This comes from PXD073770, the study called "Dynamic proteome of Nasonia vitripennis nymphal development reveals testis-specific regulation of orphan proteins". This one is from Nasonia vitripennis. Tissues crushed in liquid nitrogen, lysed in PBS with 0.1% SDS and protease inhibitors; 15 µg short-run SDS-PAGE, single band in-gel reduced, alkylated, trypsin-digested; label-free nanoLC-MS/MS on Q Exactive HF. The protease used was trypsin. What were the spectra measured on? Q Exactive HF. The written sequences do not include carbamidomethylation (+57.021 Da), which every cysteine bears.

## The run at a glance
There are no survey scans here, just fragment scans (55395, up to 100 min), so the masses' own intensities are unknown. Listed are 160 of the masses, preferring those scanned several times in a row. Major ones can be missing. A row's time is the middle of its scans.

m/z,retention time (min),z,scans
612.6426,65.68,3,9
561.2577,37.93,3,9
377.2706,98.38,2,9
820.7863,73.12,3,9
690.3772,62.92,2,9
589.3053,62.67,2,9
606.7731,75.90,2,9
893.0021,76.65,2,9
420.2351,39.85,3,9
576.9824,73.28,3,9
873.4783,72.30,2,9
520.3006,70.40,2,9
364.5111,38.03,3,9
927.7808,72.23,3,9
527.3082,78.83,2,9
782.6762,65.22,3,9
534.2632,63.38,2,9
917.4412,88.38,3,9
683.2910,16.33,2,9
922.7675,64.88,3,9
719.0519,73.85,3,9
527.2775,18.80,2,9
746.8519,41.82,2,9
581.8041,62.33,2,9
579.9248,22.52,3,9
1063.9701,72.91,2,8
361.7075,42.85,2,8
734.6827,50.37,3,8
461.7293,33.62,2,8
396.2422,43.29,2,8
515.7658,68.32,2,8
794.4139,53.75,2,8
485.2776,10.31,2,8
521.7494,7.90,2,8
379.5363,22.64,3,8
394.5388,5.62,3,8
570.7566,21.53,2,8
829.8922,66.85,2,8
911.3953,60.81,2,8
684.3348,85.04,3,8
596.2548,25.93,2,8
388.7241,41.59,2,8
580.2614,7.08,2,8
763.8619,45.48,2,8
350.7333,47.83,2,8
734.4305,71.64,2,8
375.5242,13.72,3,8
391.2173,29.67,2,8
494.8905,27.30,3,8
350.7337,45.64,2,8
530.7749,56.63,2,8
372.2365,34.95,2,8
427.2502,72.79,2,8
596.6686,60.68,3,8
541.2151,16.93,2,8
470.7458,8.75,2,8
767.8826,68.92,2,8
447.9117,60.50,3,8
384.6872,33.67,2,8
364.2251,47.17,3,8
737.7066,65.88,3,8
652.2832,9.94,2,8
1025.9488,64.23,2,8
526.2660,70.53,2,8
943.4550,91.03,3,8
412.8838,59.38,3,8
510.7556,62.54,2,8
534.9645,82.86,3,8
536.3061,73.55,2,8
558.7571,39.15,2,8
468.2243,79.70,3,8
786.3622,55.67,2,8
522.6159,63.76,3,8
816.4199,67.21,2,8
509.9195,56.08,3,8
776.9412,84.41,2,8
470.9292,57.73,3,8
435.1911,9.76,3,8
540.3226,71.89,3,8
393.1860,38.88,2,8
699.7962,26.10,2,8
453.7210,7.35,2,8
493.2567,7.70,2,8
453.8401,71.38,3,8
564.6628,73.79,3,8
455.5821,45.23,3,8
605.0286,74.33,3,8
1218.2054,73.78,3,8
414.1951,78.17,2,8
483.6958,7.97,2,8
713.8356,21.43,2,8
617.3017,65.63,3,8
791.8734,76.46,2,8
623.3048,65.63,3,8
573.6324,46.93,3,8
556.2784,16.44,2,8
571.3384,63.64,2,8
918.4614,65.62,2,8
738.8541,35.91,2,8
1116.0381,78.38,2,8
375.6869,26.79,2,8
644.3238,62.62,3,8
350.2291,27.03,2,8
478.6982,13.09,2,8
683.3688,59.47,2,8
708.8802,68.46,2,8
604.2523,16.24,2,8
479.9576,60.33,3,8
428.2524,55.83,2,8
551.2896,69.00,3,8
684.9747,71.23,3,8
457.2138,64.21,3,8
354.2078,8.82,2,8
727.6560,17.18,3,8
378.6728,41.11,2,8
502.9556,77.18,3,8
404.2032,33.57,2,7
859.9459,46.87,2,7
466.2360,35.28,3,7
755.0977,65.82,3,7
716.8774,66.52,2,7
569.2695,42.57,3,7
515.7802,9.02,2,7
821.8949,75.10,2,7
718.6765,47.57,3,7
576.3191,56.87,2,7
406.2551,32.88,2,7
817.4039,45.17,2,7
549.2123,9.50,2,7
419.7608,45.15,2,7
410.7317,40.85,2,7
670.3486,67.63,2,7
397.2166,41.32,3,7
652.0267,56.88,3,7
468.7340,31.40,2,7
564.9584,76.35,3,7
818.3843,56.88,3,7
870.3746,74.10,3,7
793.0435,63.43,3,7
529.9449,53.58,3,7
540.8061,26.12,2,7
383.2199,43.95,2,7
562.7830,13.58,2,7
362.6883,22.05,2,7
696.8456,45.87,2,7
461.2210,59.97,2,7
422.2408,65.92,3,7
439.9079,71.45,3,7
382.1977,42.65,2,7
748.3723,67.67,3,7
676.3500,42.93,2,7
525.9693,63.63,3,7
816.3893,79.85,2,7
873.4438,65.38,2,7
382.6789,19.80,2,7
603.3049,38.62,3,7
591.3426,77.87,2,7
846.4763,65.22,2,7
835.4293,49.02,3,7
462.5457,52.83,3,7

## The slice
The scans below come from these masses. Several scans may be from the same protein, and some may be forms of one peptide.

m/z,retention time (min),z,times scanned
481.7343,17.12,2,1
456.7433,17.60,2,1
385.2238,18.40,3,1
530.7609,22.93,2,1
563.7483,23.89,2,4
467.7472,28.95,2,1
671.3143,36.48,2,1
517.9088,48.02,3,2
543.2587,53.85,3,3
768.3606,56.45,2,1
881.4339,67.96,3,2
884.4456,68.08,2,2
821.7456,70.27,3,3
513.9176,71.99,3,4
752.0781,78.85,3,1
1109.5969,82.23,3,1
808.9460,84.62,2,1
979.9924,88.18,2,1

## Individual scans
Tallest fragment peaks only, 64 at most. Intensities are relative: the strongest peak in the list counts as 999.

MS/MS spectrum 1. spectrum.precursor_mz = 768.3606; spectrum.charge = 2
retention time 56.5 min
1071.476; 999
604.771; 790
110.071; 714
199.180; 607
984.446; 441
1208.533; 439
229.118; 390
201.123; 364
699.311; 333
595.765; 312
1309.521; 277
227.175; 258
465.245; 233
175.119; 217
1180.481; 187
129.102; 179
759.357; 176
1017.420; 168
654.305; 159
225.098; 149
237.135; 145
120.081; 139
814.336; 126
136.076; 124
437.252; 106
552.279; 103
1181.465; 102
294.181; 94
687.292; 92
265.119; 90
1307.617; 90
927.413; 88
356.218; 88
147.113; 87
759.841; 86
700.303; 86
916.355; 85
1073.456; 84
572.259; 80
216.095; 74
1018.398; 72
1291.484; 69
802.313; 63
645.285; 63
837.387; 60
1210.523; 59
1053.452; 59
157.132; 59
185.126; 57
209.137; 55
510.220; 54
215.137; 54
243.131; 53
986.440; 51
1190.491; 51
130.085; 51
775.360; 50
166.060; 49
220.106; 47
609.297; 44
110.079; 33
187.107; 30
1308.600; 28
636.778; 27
Putative IDs:
- DIVHSGLDYTMER | 99%
Protein: glutamate dehydrogenase [NAD(P)(+)] (100123602, A0A7M7GH58)
What each peak is:
y1 +R: 175.119
y5: 699.311
y6 +D: 814.336
y8 +GL: 984.446
y9 +S: 1071.476
y10 +H: 1208.533
y10(2+): 604.771
y11(2+) +V: 654.305
b2 +DI: 229.118
b4 +VH: 465.245
b5 +S: 552.279
b6 +G: 609.297
y10-H2O(2+): 595.765
a2: 201.123
a4: 437.252
precursor-H2O(2+): 759.357
precursor-NH3(2+): 759.841
int(VH-CO): 209.137
int(HS): 225.098
int(VH): 237.135
int(YT): 265.119
imm(H): 110.071
imm(Y): 136.076
Probably co-isolated: IIEYTNDDYDFK [z=2] - y1 147.113, b2 227.175, y2 294.181, b3 356.218, y8 1017.420, y9 1180.481, y10 1309.521

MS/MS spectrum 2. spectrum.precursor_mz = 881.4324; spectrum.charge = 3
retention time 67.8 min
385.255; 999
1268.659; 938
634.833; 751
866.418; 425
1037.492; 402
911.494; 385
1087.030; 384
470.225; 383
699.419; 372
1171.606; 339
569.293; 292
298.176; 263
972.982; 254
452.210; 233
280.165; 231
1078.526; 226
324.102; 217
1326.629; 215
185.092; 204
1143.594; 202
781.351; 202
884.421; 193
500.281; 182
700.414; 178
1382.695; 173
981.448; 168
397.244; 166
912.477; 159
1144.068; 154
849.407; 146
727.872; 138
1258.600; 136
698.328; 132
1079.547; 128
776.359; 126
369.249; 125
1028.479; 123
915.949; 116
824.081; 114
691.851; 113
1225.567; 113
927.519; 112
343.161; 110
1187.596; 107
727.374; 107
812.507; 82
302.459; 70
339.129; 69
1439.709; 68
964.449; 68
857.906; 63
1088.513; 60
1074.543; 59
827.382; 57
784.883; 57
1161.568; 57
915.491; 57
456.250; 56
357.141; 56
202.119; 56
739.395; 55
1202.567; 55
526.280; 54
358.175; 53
Putative IDs:
- GDPSLVENVYDANPPYPAKDDPLR | 99%
Protein: Radial spoke head protein 9 homolog (A0A7M7HAE3)
What each peak is:
y3 +PLR: 385.255
y4 +D: 500.281
y8: 911.494
y8(2+): 456.250
y9 +Y: 1074.543
y10 +P: 1171.606
y11 +P: 1268.659
y11(2+): 634.833
y12 +N: 1382.695
y12(2+): 691.851
y13(2+) +A: 727.374
y14(2+) +D: 784.883
y15(2+) +Y: 866.418
y16(2+) +V: 915.949
y17(2+) +N: 972.982
y18(2+) +E: 1037.492
y19(2+) +V: 1087.030
y22(3+) +PSL: 824.081
b4: 357.141
b5 +L: 470.225
b6 +V: 569.293
b7 +E: 698.328
y15-NH3(2+): 857.906
y17-NH3(2+): 964.449
y18-H2O(2+): 1028.479
y19-NH3(2+): 1078.526
b4-H2O: 339.129
b5-H2O: 452.210
b23-H2O(2+): 1225.567
int(PS): 185.092
int(PSL-H2O): 280.165
int(PSL): 298.176
int(VEN): 343.161
int(PPY): 358.175
int(PSLV): 397.244
y13(2+)+i: 727.872

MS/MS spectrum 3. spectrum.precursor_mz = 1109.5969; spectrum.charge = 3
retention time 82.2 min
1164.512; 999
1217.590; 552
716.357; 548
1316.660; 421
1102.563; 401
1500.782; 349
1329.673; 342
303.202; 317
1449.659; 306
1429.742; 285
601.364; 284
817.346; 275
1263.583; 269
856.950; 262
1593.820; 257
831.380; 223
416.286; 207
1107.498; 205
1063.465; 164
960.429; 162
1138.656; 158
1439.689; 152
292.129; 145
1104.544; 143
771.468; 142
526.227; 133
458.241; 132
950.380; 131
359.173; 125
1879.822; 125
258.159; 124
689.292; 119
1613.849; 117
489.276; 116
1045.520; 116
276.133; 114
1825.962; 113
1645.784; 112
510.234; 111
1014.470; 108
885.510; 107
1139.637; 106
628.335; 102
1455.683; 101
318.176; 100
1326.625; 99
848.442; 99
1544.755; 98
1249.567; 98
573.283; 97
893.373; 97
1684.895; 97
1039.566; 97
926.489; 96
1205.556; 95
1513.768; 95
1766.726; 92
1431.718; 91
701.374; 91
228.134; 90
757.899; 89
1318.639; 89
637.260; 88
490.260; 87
Putative IDs: unknown

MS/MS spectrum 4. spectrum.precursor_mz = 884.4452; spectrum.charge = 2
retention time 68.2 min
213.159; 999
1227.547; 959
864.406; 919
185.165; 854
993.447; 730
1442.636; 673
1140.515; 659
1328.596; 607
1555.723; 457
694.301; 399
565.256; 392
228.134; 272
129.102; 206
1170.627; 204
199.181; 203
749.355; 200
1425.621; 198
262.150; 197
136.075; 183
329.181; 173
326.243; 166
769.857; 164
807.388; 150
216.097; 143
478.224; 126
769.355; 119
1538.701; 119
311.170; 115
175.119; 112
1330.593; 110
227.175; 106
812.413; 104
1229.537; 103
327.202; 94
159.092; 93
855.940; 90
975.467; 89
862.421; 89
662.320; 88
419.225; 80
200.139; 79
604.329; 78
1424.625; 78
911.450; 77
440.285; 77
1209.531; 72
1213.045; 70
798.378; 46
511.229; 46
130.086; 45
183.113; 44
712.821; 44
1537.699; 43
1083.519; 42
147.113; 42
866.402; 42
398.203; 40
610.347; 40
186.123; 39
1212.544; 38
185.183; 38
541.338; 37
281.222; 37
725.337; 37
Putative IDs:
- IVLNTSFEGLESSESR | 99%
Protein: Radial spoke head protein 9 homolog (A0A7M7HAE3)
What each peak is:
y1 +R: 175.119
y2 +S: 262.150
y4 +SE: 478.224
y5 +S: 565.256
y6 +E: 694.301
y7 +L: 807.388
y8 +G: 864.406
y9 +E: 993.447
y10 +F: 1140.515
y11 +S: 1227.547
y12 +T: 1328.596
y13 +N: 1442.636
y14 +L: 1555.723
b2 +IV: 213.159
b3 +L: 326.243
b4 +N: 440.285
b5 +T: 541.338
y11-H2O: 1209.531
y13-H2O: 1424.625
y13-NH3: 1425.621
y13-H2O(2+): 712.821
y14-H2O: 1537.699
y14-NH3: 1538.701
y14-H2O(2+): 769.355
y14-NH3(2+): 769.857
a2: 185.165
int(LN-CO): 200.139
int(NT): 216.097
int(LN): 228.134
int(LNT-H2O): 311.170
int(VLN): 327.202
int(LNT): 329.181

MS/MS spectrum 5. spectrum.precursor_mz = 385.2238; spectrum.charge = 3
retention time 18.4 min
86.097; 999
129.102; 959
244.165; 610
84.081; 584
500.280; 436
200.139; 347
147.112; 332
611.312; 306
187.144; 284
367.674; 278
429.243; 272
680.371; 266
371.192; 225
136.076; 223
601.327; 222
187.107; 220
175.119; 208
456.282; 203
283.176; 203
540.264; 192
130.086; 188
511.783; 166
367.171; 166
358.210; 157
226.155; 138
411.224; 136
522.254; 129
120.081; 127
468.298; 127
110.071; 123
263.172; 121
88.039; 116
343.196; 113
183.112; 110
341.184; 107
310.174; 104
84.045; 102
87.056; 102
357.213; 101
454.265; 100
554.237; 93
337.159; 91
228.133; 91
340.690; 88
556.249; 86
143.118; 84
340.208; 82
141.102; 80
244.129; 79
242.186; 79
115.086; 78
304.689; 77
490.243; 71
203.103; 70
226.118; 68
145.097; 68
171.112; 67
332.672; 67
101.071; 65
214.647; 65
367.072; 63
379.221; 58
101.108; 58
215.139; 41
Putative IDs:
- LKDVPTAANPK | 99%
Protein: glutamate dehydrogenase [NAD(P)(+)] (100123602, A0A7M7GH58)
What each peak is:
y1 +K: 147.112
y2 +P: 244.165
y3 +N: 358.210
y4 +A: 429.243
y5 +A: 500.280
y6 +T: 601.327
b2 +LK: 242.186
b3 +D: 357.213
b4 +V: 456.282
y1-H2O: 129.102
y1-NH3: 130.086
y2-H2O: 226.155
y3-NH3: 341.184
y7-H2O: 680.371
y7-H2O(2+): 340.690
y10-H2O(2+): 511.783
precursor-H2O(3+): 379.221
int(TAA-H2O): 226.118
int(TAA): 244.129
int(KDV): 343.196
imm(K-NH3): 84.081
imm(L/I): 86.097
imm(N): 87.056
imm(D): 88.039
imm(K): 101.108

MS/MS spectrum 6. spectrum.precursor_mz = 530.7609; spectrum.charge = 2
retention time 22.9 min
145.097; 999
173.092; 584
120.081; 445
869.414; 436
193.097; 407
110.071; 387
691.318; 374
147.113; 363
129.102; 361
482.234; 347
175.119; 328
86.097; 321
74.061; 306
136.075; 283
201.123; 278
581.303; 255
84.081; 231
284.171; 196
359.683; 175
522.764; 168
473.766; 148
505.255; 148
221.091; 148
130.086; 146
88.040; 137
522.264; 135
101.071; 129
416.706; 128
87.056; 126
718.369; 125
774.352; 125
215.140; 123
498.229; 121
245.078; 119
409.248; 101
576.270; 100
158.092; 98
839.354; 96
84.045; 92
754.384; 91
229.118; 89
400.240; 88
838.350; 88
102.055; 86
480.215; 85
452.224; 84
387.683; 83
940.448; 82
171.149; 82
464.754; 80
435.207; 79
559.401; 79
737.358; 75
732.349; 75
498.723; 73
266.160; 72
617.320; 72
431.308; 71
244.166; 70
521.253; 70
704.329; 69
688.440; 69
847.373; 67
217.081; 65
Putative IDs:
- DLNHVSYGR | 99%
Protein: glutamate dehydrogenase [NAD(P)(+)] (100123602, A0A7M7GH58)
What each peak is:
y1 +R: 175.119
y4 +SYG: 482.234
y5 +V: 581.303
y6 +H: 718.369
y6(2+): 359.683
y7(2+) +N: 416.706
b2 +DL: 229.118
b4 +NH: 480.215
y1-NH3: 158.092
a1: 88.040
a2: 201.123
a4: 452.224
imm(L/I): 86.097
imm(N): 87.056
imm(H): 110.071
imm(Y): 136.075

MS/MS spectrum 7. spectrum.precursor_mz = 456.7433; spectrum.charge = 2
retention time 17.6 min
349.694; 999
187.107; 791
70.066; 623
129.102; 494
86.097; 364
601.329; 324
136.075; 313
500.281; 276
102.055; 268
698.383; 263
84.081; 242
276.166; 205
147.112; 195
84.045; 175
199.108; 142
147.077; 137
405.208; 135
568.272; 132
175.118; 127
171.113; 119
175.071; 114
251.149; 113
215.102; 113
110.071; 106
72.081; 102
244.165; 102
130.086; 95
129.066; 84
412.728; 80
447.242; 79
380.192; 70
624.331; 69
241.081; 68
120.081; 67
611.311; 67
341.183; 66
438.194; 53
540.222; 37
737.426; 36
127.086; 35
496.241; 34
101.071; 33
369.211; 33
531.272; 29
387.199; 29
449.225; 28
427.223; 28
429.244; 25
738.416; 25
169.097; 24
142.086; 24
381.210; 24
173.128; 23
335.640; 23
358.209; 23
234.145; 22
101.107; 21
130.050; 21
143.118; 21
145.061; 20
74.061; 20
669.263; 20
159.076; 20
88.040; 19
Compared with scan 5, the neutral mass is about 241.18 Da lighter. Recurring here: that scan's y1, y2, y3, y4, y5 and y6. Moved by the same mass: scan 5's b4 to 215.102 (b2 here).
Putative IDs:
- DVPTAANPK | 99%
Protein: glutamate dehydrogenase [NAD(P)(+)] (100123602, A0A7M7GH58)
What each peak is:
y1 +K: 147.112
y2 +P: 244.165
y3 +N: 358.209
y4 +A: 429.244
y5 +A: 500.281
y6 +T: 601.329
y7 +P: 698.383
y7(2+): 349.694
b2 +DV: 215.102
y1-H2O: 129.102
y1-NH3: 130.086
y3-NH3: 341.183
a1: 88.040
a2: 187.107
int(PT-CO): 171.113
int(PT): 199.108
int(VPTA): 369.211
imm(P): 70.066
imm(V): 72.081
imm(T): 74.061
imm(K-NH3): 84.081
imm(K): 101.107
Probably co-isolated: IHECEEYETR [z=3] - y1 175.118, b2 251.149, y2 276.166, b3 380.192, y3 405.208, b4 540.222, y4 568.272, b5 669.263

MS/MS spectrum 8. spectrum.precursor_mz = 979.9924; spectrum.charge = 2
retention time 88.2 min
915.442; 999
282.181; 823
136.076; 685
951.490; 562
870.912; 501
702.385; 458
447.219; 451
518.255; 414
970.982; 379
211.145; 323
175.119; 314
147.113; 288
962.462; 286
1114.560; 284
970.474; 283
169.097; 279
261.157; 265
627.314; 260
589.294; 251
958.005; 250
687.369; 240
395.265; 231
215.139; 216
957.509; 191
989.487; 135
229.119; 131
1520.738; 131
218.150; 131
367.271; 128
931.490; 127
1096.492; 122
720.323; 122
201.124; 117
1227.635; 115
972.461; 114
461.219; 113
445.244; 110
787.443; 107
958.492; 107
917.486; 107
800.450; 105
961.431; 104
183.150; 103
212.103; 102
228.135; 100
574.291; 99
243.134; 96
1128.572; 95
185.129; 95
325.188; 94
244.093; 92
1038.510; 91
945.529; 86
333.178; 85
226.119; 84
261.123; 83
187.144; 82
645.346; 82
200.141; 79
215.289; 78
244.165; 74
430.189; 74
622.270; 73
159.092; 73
Putative IDs: unassigned

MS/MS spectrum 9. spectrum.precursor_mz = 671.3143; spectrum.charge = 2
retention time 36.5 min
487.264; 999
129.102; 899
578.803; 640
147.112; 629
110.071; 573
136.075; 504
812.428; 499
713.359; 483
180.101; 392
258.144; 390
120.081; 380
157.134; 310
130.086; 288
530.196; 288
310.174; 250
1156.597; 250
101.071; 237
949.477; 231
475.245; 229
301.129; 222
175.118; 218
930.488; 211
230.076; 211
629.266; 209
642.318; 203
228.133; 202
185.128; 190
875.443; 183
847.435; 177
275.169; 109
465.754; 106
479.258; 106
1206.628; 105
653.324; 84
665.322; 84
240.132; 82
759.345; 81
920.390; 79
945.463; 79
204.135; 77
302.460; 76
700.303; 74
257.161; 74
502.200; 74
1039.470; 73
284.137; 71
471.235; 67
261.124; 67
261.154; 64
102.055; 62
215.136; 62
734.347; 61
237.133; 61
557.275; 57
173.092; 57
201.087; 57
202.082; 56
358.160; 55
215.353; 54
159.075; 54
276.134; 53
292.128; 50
Putative IDs:
- NDYHVAYGFQK | 99%
Protein: Radial spoke head protein 9 homolog (A0A7M7HAE3)
What each peak is:
y1 +K: 147.112
y2 +Q: 275.169
y4 +GF: 479.258
y5 +Y: 642.318
y6 +A: 713.359
y7 +V: 812.428
y8 +H: 949.477
y8(2+): 475.245
b2 +ND: 230.076
b4 +YH: 530.196
b5 +V: 629.266
b6 +A: 700.303
b8 +YG: 920.390
y1-H2O: 129.102
y1-NH3: 130.086
y2-H2O: 257.161
y2-NH3: 258.144
a2: 202.082
a4: 502.200
int(HV): 237.133
int(FQ): 276.134
int(AYG): 292.128
int(YH): 301.129
int(YHVA): 471.235
imm(Q): 101.071
imm(H): 110.071
imm(F): 120.081
imm(Y): 136.075

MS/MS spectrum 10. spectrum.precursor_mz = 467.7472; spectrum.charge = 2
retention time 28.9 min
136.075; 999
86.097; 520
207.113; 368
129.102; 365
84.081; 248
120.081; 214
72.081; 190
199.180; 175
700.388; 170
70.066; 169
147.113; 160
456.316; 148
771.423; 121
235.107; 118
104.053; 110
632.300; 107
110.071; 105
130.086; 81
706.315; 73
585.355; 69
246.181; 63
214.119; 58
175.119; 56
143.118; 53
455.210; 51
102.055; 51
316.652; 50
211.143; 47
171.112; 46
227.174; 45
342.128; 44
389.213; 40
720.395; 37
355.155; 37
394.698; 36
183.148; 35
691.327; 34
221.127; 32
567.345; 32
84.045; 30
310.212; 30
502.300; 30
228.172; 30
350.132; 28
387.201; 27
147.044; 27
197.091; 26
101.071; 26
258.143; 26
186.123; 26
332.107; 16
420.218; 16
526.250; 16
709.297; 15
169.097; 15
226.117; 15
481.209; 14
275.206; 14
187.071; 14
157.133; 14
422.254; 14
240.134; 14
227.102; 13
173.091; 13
Putative IDs:
- YADEPIVK | 99%
Protein: Radial spoke head protein 9 homolog (A0A7M7HAE3)
What each peak is:
y1 +K: 147.113
y2 +V: 246.181
y4 +PI: 456.316
y5 +E: 585.355
y6 +D: 700.388
y7 +A: 771.423
b2 +YA: 235.107
b3 +D: 350.132
y1-H2O: 129.102
y1-NH3: 130.086
y2-H2O: 228.172
y5-H2O: 567.345
a2: 207.113
int(PI-CO): 183.148
int(AD): 187.071
int(PI): 211.143
int(EP): 227.102
int(PIV): 310.212
int(DEP): 342.128
int(DEPI): 455.210
imm(P): 70.066
imm(V): 72.081
imm(E-H2O): 84.045
imm(K-NH3): 84.081
imm(L/I): 86.097
imm(E): 102.055
imm(Y): 136.075

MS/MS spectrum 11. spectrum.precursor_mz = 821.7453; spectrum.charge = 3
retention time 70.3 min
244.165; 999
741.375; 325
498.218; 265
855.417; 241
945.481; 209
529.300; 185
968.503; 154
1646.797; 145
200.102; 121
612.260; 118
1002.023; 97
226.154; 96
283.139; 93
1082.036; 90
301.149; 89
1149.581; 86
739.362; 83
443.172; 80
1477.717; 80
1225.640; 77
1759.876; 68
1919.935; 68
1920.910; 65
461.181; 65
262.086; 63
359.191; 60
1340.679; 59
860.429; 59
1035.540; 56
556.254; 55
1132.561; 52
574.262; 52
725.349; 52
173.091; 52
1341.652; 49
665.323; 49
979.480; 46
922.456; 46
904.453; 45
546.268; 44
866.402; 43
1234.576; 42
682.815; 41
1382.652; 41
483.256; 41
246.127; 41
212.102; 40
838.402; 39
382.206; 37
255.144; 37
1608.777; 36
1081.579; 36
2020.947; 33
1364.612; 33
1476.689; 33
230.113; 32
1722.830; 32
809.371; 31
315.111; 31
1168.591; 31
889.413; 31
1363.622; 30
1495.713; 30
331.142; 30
Putative IDs:
- AGATCIGIIEHDGSIINPDGIDPK | 99%
Protein: glutamate dehydrogenase [NAD(P)(+)] (100123602, A0A7M7GH58)
What each peak is:
y2 +PK: 244.165
y3 +D: 359.191
y5 +GI: 529.300
y7 +PD: 741.375
y8 +N: 855.417
y9 +I: 968.503
y10 +I: 1081.579
y12 +GS: 1225.640
y13 +D: 1340.679
y14 +H: 1477.717
y14(2+): 739.362
y16(2+) +IE: 860.429
y18(2+) +GI: 945.481
y19(2+) +I: 1002.023
y20(2+) +C: 1082.036
y21(2+) +T: 1132.561
b3 +AGA: 200.102
b4 +T: 301.149
b5 +C: 461.181
b6 +I: 574.262
b15: 1495.713
b17 +IN: 1722.830
y2-H2O: 226.154
b4-H2O: 283.139
b5-H2O: 443.172
b6-H2O: 556.254
b14-H2O: 1364.612
b14-H2O(2+): 682.815
a6: 546.268
int(AT): 173.091
int(NP): 212.102
int(GAT): 230.113
int(TC): 262.086
int(CIG): 331.142
int(PDGID): 498.218

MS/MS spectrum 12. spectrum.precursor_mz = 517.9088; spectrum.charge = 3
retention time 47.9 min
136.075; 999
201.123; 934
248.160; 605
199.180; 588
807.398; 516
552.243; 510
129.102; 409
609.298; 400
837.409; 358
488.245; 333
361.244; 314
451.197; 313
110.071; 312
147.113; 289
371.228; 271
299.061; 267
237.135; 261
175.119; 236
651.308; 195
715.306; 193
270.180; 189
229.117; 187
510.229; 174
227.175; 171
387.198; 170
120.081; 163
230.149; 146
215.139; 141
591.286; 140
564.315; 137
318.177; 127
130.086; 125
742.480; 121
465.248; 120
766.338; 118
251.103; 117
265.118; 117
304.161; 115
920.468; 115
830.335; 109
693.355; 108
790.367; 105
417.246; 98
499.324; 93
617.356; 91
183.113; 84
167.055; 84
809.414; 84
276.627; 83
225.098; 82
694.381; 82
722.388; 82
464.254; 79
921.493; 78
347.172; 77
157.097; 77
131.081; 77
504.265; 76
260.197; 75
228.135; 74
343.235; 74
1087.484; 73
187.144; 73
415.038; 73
Compared with scan 1, the neutral mass is about 16.00 Da heavier. The peaks in common include scan 1's b2, b4, b6 and y1. Shifted by that mass: that scan's y5 to 715.306, y6 to 830.335, y9 to 1087.484.
Putative IDs:
- DIVHSGLDYTM[+15.9949]ER | 99%
Protein: glutamate dehydrogenase [NAD(P)(+)] (100123602, A0A7M7GH58)
What each peak is:
y1 +R: 175.119
y2 +E: 304.161
y3 +M[+15.9949]: 451.197
y4 +T: 552.243
y4(2+): 276.627
y5 +Y: 715.306
y6 +D: 830.335
y9 +SGL: 1087.484
b2 +DI: 229.117
b4 +VH: 465.248
b6 +SG: 609.298
b7 +L: 722.388
b8 +D: 837.409
y3-CH4SO: 387.198
y4-CH4SO: 488.245
y5-CH4SO: 651.308
y6-CH4SO: 766.338
b6-H2O: 591.286
a2: 201.123
a8: 809.414
imm(H): 110.071
imm(Y): 136.075

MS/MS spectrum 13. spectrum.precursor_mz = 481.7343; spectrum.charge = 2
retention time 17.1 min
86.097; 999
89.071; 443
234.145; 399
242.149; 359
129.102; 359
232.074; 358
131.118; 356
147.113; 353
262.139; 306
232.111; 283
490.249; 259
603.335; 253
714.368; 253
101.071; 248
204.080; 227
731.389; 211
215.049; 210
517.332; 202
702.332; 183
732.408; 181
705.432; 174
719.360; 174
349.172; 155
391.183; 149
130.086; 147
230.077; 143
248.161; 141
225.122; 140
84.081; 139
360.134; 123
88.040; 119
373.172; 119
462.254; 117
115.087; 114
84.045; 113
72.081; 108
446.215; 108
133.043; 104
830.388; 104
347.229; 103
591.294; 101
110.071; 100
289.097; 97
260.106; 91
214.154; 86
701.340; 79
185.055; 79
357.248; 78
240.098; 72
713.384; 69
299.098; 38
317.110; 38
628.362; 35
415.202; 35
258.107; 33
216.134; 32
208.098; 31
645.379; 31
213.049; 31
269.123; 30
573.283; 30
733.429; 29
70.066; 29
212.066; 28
Putative IDs:
- ACQIVEDK | 99%
Protein: glutamate dehydrogenase [NAD(P)(+)] (100123602, A0A7M7GH58)
What each peak is:
y1 +K: 147.113
y2 +D: 262.139
y3 +E: 391.183
y4 +V: 490.249
y5 +I: 603.335
y6 +Q: 731.389
y7(2+) +C: 446.215
b2 +AC: 232.074
b3 +Q: 360.134
y1-H2O: 129.102
y1-NH3: 130.086
y3-H2O: 373.172
y6-H2O: 713.384
y6-NH3: 714.368
a2: 204.080
imm(V): 72.081
imm(E-H2O): 84.045
imm(K-NH3): 84.081
imm(L/I): 86.097
imm(D): 88.040
imm(Q): 101.071
imm(C(cam)): 133.043
Probably co-isolated: LQQELDSK [z=2] - y2 234.145, b2 242.149, y3 349.172, y4 462.254, y5 591.294, y6 719.360

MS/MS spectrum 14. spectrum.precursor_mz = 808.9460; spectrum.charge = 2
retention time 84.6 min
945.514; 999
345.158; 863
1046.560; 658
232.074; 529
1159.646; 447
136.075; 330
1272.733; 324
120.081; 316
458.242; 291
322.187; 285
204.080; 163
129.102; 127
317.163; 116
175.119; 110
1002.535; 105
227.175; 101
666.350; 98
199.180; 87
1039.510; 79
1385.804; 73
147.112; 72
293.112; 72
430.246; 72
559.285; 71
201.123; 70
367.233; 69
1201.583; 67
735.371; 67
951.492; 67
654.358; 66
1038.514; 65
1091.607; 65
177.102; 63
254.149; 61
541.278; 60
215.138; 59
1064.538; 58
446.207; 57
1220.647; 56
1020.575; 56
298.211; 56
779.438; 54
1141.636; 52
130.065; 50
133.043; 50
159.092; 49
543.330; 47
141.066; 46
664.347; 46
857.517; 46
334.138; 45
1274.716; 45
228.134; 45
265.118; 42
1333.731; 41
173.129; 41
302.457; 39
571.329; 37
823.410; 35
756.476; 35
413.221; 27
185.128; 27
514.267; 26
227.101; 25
Putative IDs:
- CAILLTPLAINDFR | 99%
Protein: Radial spoke head protein 9 homolog (A0A7M7HAE3)
What each peak is:
y1 +R: 175.119
y2 +F: 322.187
y6: 735.371
y8 +PL: 945.514
y9 +T: 1046.560
y10 +L: 1159.646
y11 +L: 1272.733
y12 +I: 1385.804
b2 +CA: 232.074
b3 +I: 345.158
b4 +L: 458.242
b5 +L: 571.329
y10-H2O: 1141.636
b6-H2O: 654.358
a1: 133.043
a2: 204.080
a3: 317.163
a4: 430.246
a5: 543.330
int(AI): 185.128
int(IL-CO): 199.180
int(LT): 215.138
int(IL): 227.175
int(IN): 228.134
int(AIL): 298.211
imm(F): 120.081
Probably co-isolated: ANETPVGLAGYFYSGDISQIYR [z=3] - y6 779.438, y8 951.492, y9 1038.514, y10 1201.583

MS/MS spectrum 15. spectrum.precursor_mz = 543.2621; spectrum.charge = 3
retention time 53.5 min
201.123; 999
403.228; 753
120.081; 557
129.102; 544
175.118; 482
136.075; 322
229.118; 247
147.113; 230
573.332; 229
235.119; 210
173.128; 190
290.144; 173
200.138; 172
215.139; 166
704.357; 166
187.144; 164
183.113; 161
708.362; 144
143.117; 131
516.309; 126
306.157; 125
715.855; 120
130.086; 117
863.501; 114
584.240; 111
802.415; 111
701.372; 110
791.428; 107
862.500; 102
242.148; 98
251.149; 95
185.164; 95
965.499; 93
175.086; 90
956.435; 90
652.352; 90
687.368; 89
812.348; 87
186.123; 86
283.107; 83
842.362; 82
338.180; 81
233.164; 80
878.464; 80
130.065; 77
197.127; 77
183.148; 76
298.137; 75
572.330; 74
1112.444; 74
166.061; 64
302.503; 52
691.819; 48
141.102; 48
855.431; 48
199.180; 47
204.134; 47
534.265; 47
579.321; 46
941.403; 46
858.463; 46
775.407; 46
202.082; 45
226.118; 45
Putative IDs:
- DLPHAYDENGLIDR | 99%
Protein: Uncharacterized protein (100114794, A0A7M7G0Y7)
What each peak is:
y1 +R: 175.118
y2 +D: 290.144
y3 +I: 403.228
y4 +L: 516.309
y5 +G: 573.332
y6 +N: 687.368
b2 +DL: 229.118
b5 +PHA: 534.265
b7 +YD: 812.348
b8 +E: 941.403
b10 +NG: 1112.444
y12-NH3(2+): 691.819
a2: 201.123
int(PHA): 306.157
int(PHAYD): 584.240
imm(Y): 136.075

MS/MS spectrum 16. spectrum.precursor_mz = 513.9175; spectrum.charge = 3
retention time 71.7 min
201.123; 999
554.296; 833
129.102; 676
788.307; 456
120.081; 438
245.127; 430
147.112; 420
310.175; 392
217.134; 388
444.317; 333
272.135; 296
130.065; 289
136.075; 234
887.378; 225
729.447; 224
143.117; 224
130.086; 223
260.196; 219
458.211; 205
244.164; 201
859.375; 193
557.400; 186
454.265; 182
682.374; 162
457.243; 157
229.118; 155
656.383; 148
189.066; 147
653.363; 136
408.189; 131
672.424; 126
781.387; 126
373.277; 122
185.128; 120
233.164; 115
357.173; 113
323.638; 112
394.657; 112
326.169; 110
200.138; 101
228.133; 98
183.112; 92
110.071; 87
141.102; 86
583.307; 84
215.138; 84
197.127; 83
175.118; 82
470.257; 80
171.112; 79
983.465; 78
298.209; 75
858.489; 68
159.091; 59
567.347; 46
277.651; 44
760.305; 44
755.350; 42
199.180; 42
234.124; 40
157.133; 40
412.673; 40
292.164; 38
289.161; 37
Putative IDs: no peptide assigned
A peptide near this m/z would explain some peaks: DIKPLDEGDIALLK [z=3] - y1 147.112, b2 229.118, y2 260.196, y4 444.317, b4 454.265, y5 557.400, b5 567.347, b6 682.374, y7 729.447, y8 858.489, b9 983.465

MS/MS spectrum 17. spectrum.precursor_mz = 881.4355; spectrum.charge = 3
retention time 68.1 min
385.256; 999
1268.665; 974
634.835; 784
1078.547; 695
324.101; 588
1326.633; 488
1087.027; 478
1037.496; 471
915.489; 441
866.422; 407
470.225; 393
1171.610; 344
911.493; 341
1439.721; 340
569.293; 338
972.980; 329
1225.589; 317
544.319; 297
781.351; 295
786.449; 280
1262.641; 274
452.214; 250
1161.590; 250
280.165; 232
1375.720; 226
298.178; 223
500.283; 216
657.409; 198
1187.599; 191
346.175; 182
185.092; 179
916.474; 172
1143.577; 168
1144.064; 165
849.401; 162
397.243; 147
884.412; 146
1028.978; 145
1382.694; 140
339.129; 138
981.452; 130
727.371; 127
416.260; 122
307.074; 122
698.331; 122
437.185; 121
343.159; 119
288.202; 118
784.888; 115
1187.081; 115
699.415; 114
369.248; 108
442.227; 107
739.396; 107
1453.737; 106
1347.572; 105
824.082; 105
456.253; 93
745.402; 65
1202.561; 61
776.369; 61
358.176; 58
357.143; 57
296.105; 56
Same precursor as scan 2 and at about the same time. Shared peaks include that scan's y12, y13(2+), y14(2+), y15(2+), y17(2+), y18(2+), y19(2+) and y22(3+).
Putative IDs:
- GDPSLVENVYDANPPYPAKDDPLR | 90%
Protein: Radial spoke head protein 9 homolog (A0A7M7HAE3)
What each peak is:
y2 +LR: 288.202
y3 +P: 385.256
y4 +D: 500.283
y8: 911.493
y8(2+): 456.253
y10 +PY: 1171.610
y11 +P: 1268.665
y11(2+): 634.835
y12 +N: 1382.694
y13 +A: 1453.737
y13(2+): 727.371
y14(2+) +D: 784.888
y15(2+) +Y: 866.422
y17(2+) +NV: 972.980
y18(2+) +E: 1037.496
y19(2+) +V: 1087.027
y20(2+) +L: 1143.577
y21(2+) +S: 1187.081
y22(3+) +P: 824.082
b4: 357.143
b5 +L: 470.225
b6 +V: 569.293
b7 +E: 698.331
y14-NH3(2+): 776.369
y18-NH3(2+): 1028.978
b4-H2O: 339.129
b5-H2O: 452.214
b23-H2O(2+): 1225.589
a5: 442.227
int(PS): 185.092
int(PSL-H2O): 280.165
int(PSL): 298.178
int(VEN): 343.159
int(PPY): 358.176
int(PSLV): 397.243
Probably co-isolated: YCLTM[+15.9949]YEEIQQLR [z=2] - b2 324.101, y3 416.260, b3 437.185, y4 544.319, y5 657.409, y6 786.449, y7 915.489, y8 1078.547, y10 1326.633, y11 1439.721

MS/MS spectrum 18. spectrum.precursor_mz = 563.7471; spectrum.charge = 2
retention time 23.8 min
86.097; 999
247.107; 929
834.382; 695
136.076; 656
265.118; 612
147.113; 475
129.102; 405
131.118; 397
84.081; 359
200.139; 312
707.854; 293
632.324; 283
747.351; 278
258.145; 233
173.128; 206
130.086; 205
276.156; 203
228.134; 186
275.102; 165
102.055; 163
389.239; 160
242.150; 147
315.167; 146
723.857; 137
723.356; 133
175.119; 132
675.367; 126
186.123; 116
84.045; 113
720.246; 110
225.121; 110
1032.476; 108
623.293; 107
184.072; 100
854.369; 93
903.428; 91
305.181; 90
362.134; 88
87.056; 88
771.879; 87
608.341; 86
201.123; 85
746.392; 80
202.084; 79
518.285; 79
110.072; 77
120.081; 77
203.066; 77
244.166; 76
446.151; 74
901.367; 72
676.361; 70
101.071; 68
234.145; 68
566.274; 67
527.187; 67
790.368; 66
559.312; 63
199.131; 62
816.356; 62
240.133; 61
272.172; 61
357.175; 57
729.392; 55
Putative IDs:
- EYSDNELEK | 99%
Protein: glutamate dehydrogenase [NAD(P)(+)] (100123602, A0A7M7GH58)
What each peak is:
y1 +K: 147.113
y2 +E: 276.156
y3 +L: 389.239
y4 +E: 518.285
y5 +N: 632.324
y6 +D: 747.351
y7 +S: 834.382
y1-H2O: 129.102
y1-NH3: 130.086
y2-H2O: 258.145
b2-H2O: 275.102
b3-H2O: 362.134
b6-H2O: 720.246
a1: 102.055
a2: 265.118
int(SD): 203.066
int(NEL): 357.175
int(SDNE): 446.151
imm(E-H2O): 84.045
imm(K-NH3): 84.081
imm(L/I): 86.097
imm(N): 87.056
imm(Y): 136.076

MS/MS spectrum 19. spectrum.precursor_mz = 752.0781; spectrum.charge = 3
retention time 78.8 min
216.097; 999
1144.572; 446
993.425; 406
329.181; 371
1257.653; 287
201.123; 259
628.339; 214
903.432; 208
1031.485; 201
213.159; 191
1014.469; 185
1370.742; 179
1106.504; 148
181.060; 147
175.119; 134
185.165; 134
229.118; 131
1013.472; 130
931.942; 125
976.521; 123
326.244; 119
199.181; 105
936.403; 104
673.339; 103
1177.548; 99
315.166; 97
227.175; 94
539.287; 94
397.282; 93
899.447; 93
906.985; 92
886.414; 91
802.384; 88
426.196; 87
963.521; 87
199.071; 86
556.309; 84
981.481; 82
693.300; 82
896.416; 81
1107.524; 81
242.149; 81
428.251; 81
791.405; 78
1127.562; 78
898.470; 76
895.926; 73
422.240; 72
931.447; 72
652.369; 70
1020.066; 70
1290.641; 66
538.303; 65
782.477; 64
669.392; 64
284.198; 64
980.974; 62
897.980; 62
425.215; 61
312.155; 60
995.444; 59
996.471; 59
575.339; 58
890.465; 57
Putative IDs:
- SQLLQNSLLILQTENHFQK | 99%
Protein: Radial spoke head protein 9 homolog (A0A7M7HAE3)
What each peak is:
y3 +FQK: 422.240
y5 +NH: 673.339
y6 +E: 802.384
y7 +T: 903.432
y8 +Q: 1031.485
y9 +L: 1144.572
y10 +I: 1257.653
y11 +L: 1370.742
y15(2+): 906.985
y16(2+) +L: 963.521
y17(2+) +L: 1020.066
b2 +SQ: 216.097
b3 +L: 329.181
y7-NH3: 886.414
y8-H2O: 1013.472
y8-NH3: 1014.469
y15-H2O(2+): 897.980
y15-NH3(2+): 898.470
b2-NH3: 199.071
b3-NH3: 312.155
int(LL-CO): 199.181
int(SL): 201.123
int(LL): 227.175
int(QL): 242.149
int(NSL): 315.166
int(NSLL): 428.251

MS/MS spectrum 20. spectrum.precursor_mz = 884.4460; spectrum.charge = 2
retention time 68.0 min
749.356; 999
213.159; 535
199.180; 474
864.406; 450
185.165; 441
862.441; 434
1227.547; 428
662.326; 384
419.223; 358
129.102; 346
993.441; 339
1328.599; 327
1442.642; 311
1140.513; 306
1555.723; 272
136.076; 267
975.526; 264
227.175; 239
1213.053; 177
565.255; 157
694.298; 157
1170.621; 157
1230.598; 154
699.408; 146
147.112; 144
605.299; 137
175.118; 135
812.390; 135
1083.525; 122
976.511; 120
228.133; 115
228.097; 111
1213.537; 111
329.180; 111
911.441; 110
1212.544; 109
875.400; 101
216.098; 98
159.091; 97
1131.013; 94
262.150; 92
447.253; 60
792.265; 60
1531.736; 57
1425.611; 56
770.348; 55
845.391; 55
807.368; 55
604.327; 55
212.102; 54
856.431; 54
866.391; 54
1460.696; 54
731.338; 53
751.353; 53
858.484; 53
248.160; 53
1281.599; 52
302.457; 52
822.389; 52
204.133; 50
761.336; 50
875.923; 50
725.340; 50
Same precursor as scan 4 and at about the same time. The peaks in common include that scan's y6, y8, y9, y10, y11, y12, y13 and y14.
Putative IDs:
- IVLNTSFEGLESSESR | 99%
Protein: Radial spoke head protein 9 homolog (A0A7M7HAE3)
What each peak is:
y1 +R: 175.118
y2 +S: 262.150
y5 +SSE: 565.255
y6 +E: 694.298
y8 +GL: 864.406
y9 +E: 993.441
y10 +F: 1140.513
y11 +S: 1227.547
y12 +T: 1328.599
y13 +N: 1442.642
y14 +L: 1555.723
b2 +IV: 213.159
y13-NH3: 1425.611
a2: 185.165
precursor-NH3(2+): 875.923
int(LNT): 329.180

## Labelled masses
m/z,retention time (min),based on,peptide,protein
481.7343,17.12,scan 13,ACQIVEDK,glutamate dehydrogenase [NAD(P)(+)] (A0A7M7GH58)
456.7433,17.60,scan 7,DVPTAANPK,glutamate dehydrogenase [NAD(P)(+)] (A0A7M7GH58)
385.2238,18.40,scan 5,LKDVPTAANPK,glutamate dehydrogenase [NAD(P)(+)] (A0A7M7GH58)
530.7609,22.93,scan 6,DLNHVSYGR,glutamate dehydrogenase [NAD(P)(+)] (A0A7M7GH58)
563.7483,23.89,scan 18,EYSDNELEK,glutamate dehydrogenase [NAD(P)(+)] (A0A7M7GH58)
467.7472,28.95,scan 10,YADEPIVK,Radial spoke head protein 9 homolog (A0A7M7HAE3)
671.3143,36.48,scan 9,NDYHVAYGFQK,Radial spoke head protein 9 homolog (A0A7M7HAE3)
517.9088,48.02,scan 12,DIVHSGLDYTM[+15.9949]ER,glutamate dehydrogenase [NAD(P)(+)] (A0A7M7GH58)
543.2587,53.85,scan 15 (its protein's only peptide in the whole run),DLPHAYDENGLIDR,Uncharacterized protein (A0A7M7G0Y7) (rests on one peptide)
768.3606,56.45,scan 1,DIVHSGLDYTMER,glutamate dehydrogenase [NAD(P)(+)] (A0A7M7GH58)
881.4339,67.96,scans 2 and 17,GDPSLVENVYDANPPYPAKDDPLR,Radial spoke head protein 9 homolog (A0A7M7HAE3)
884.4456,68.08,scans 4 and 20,IVLNTSFEGLESSESR,Radial spoke head protein 9 homolog (A0A7M7HAE3)
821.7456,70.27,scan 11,AGATCIGIIEHDGSIINPDGIDPK,glutamate dehydrogenase [NAD(P)(+)] (A0A7M7GH58)
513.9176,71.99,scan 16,unknown,-
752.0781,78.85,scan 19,SQLLQNSLLILQTENHFQK,Radial spoke head protein 9 homolog (A0A7M7HAE3)
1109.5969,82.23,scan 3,unknown,-
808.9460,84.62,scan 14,CAILLTPLAINDFR,Radial spoke head protein 9 homolog (A0A7M7HAE3)
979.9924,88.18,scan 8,unknown,-

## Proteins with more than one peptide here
- Scans 1, 5, 6, 7, 11, 12, 13 and 18: 7 peptides of glutamate dehydrogenase [NAD(P)(+)] (100123602, A0A7M7GH58). These scans cover residues 43-53, 65-72, 182-190, 313-336, 436-444 and 495-507 of its 548 residues.
- Scans 2, 4, 9, 10, 14, 17, 19 and 20: 6 peptides of Radial spoke head protein 9 homolog (A0A7M7HAE3). These scans cover residues 25-43, 55-65, 91-136 and 171-186 of its 280 residues.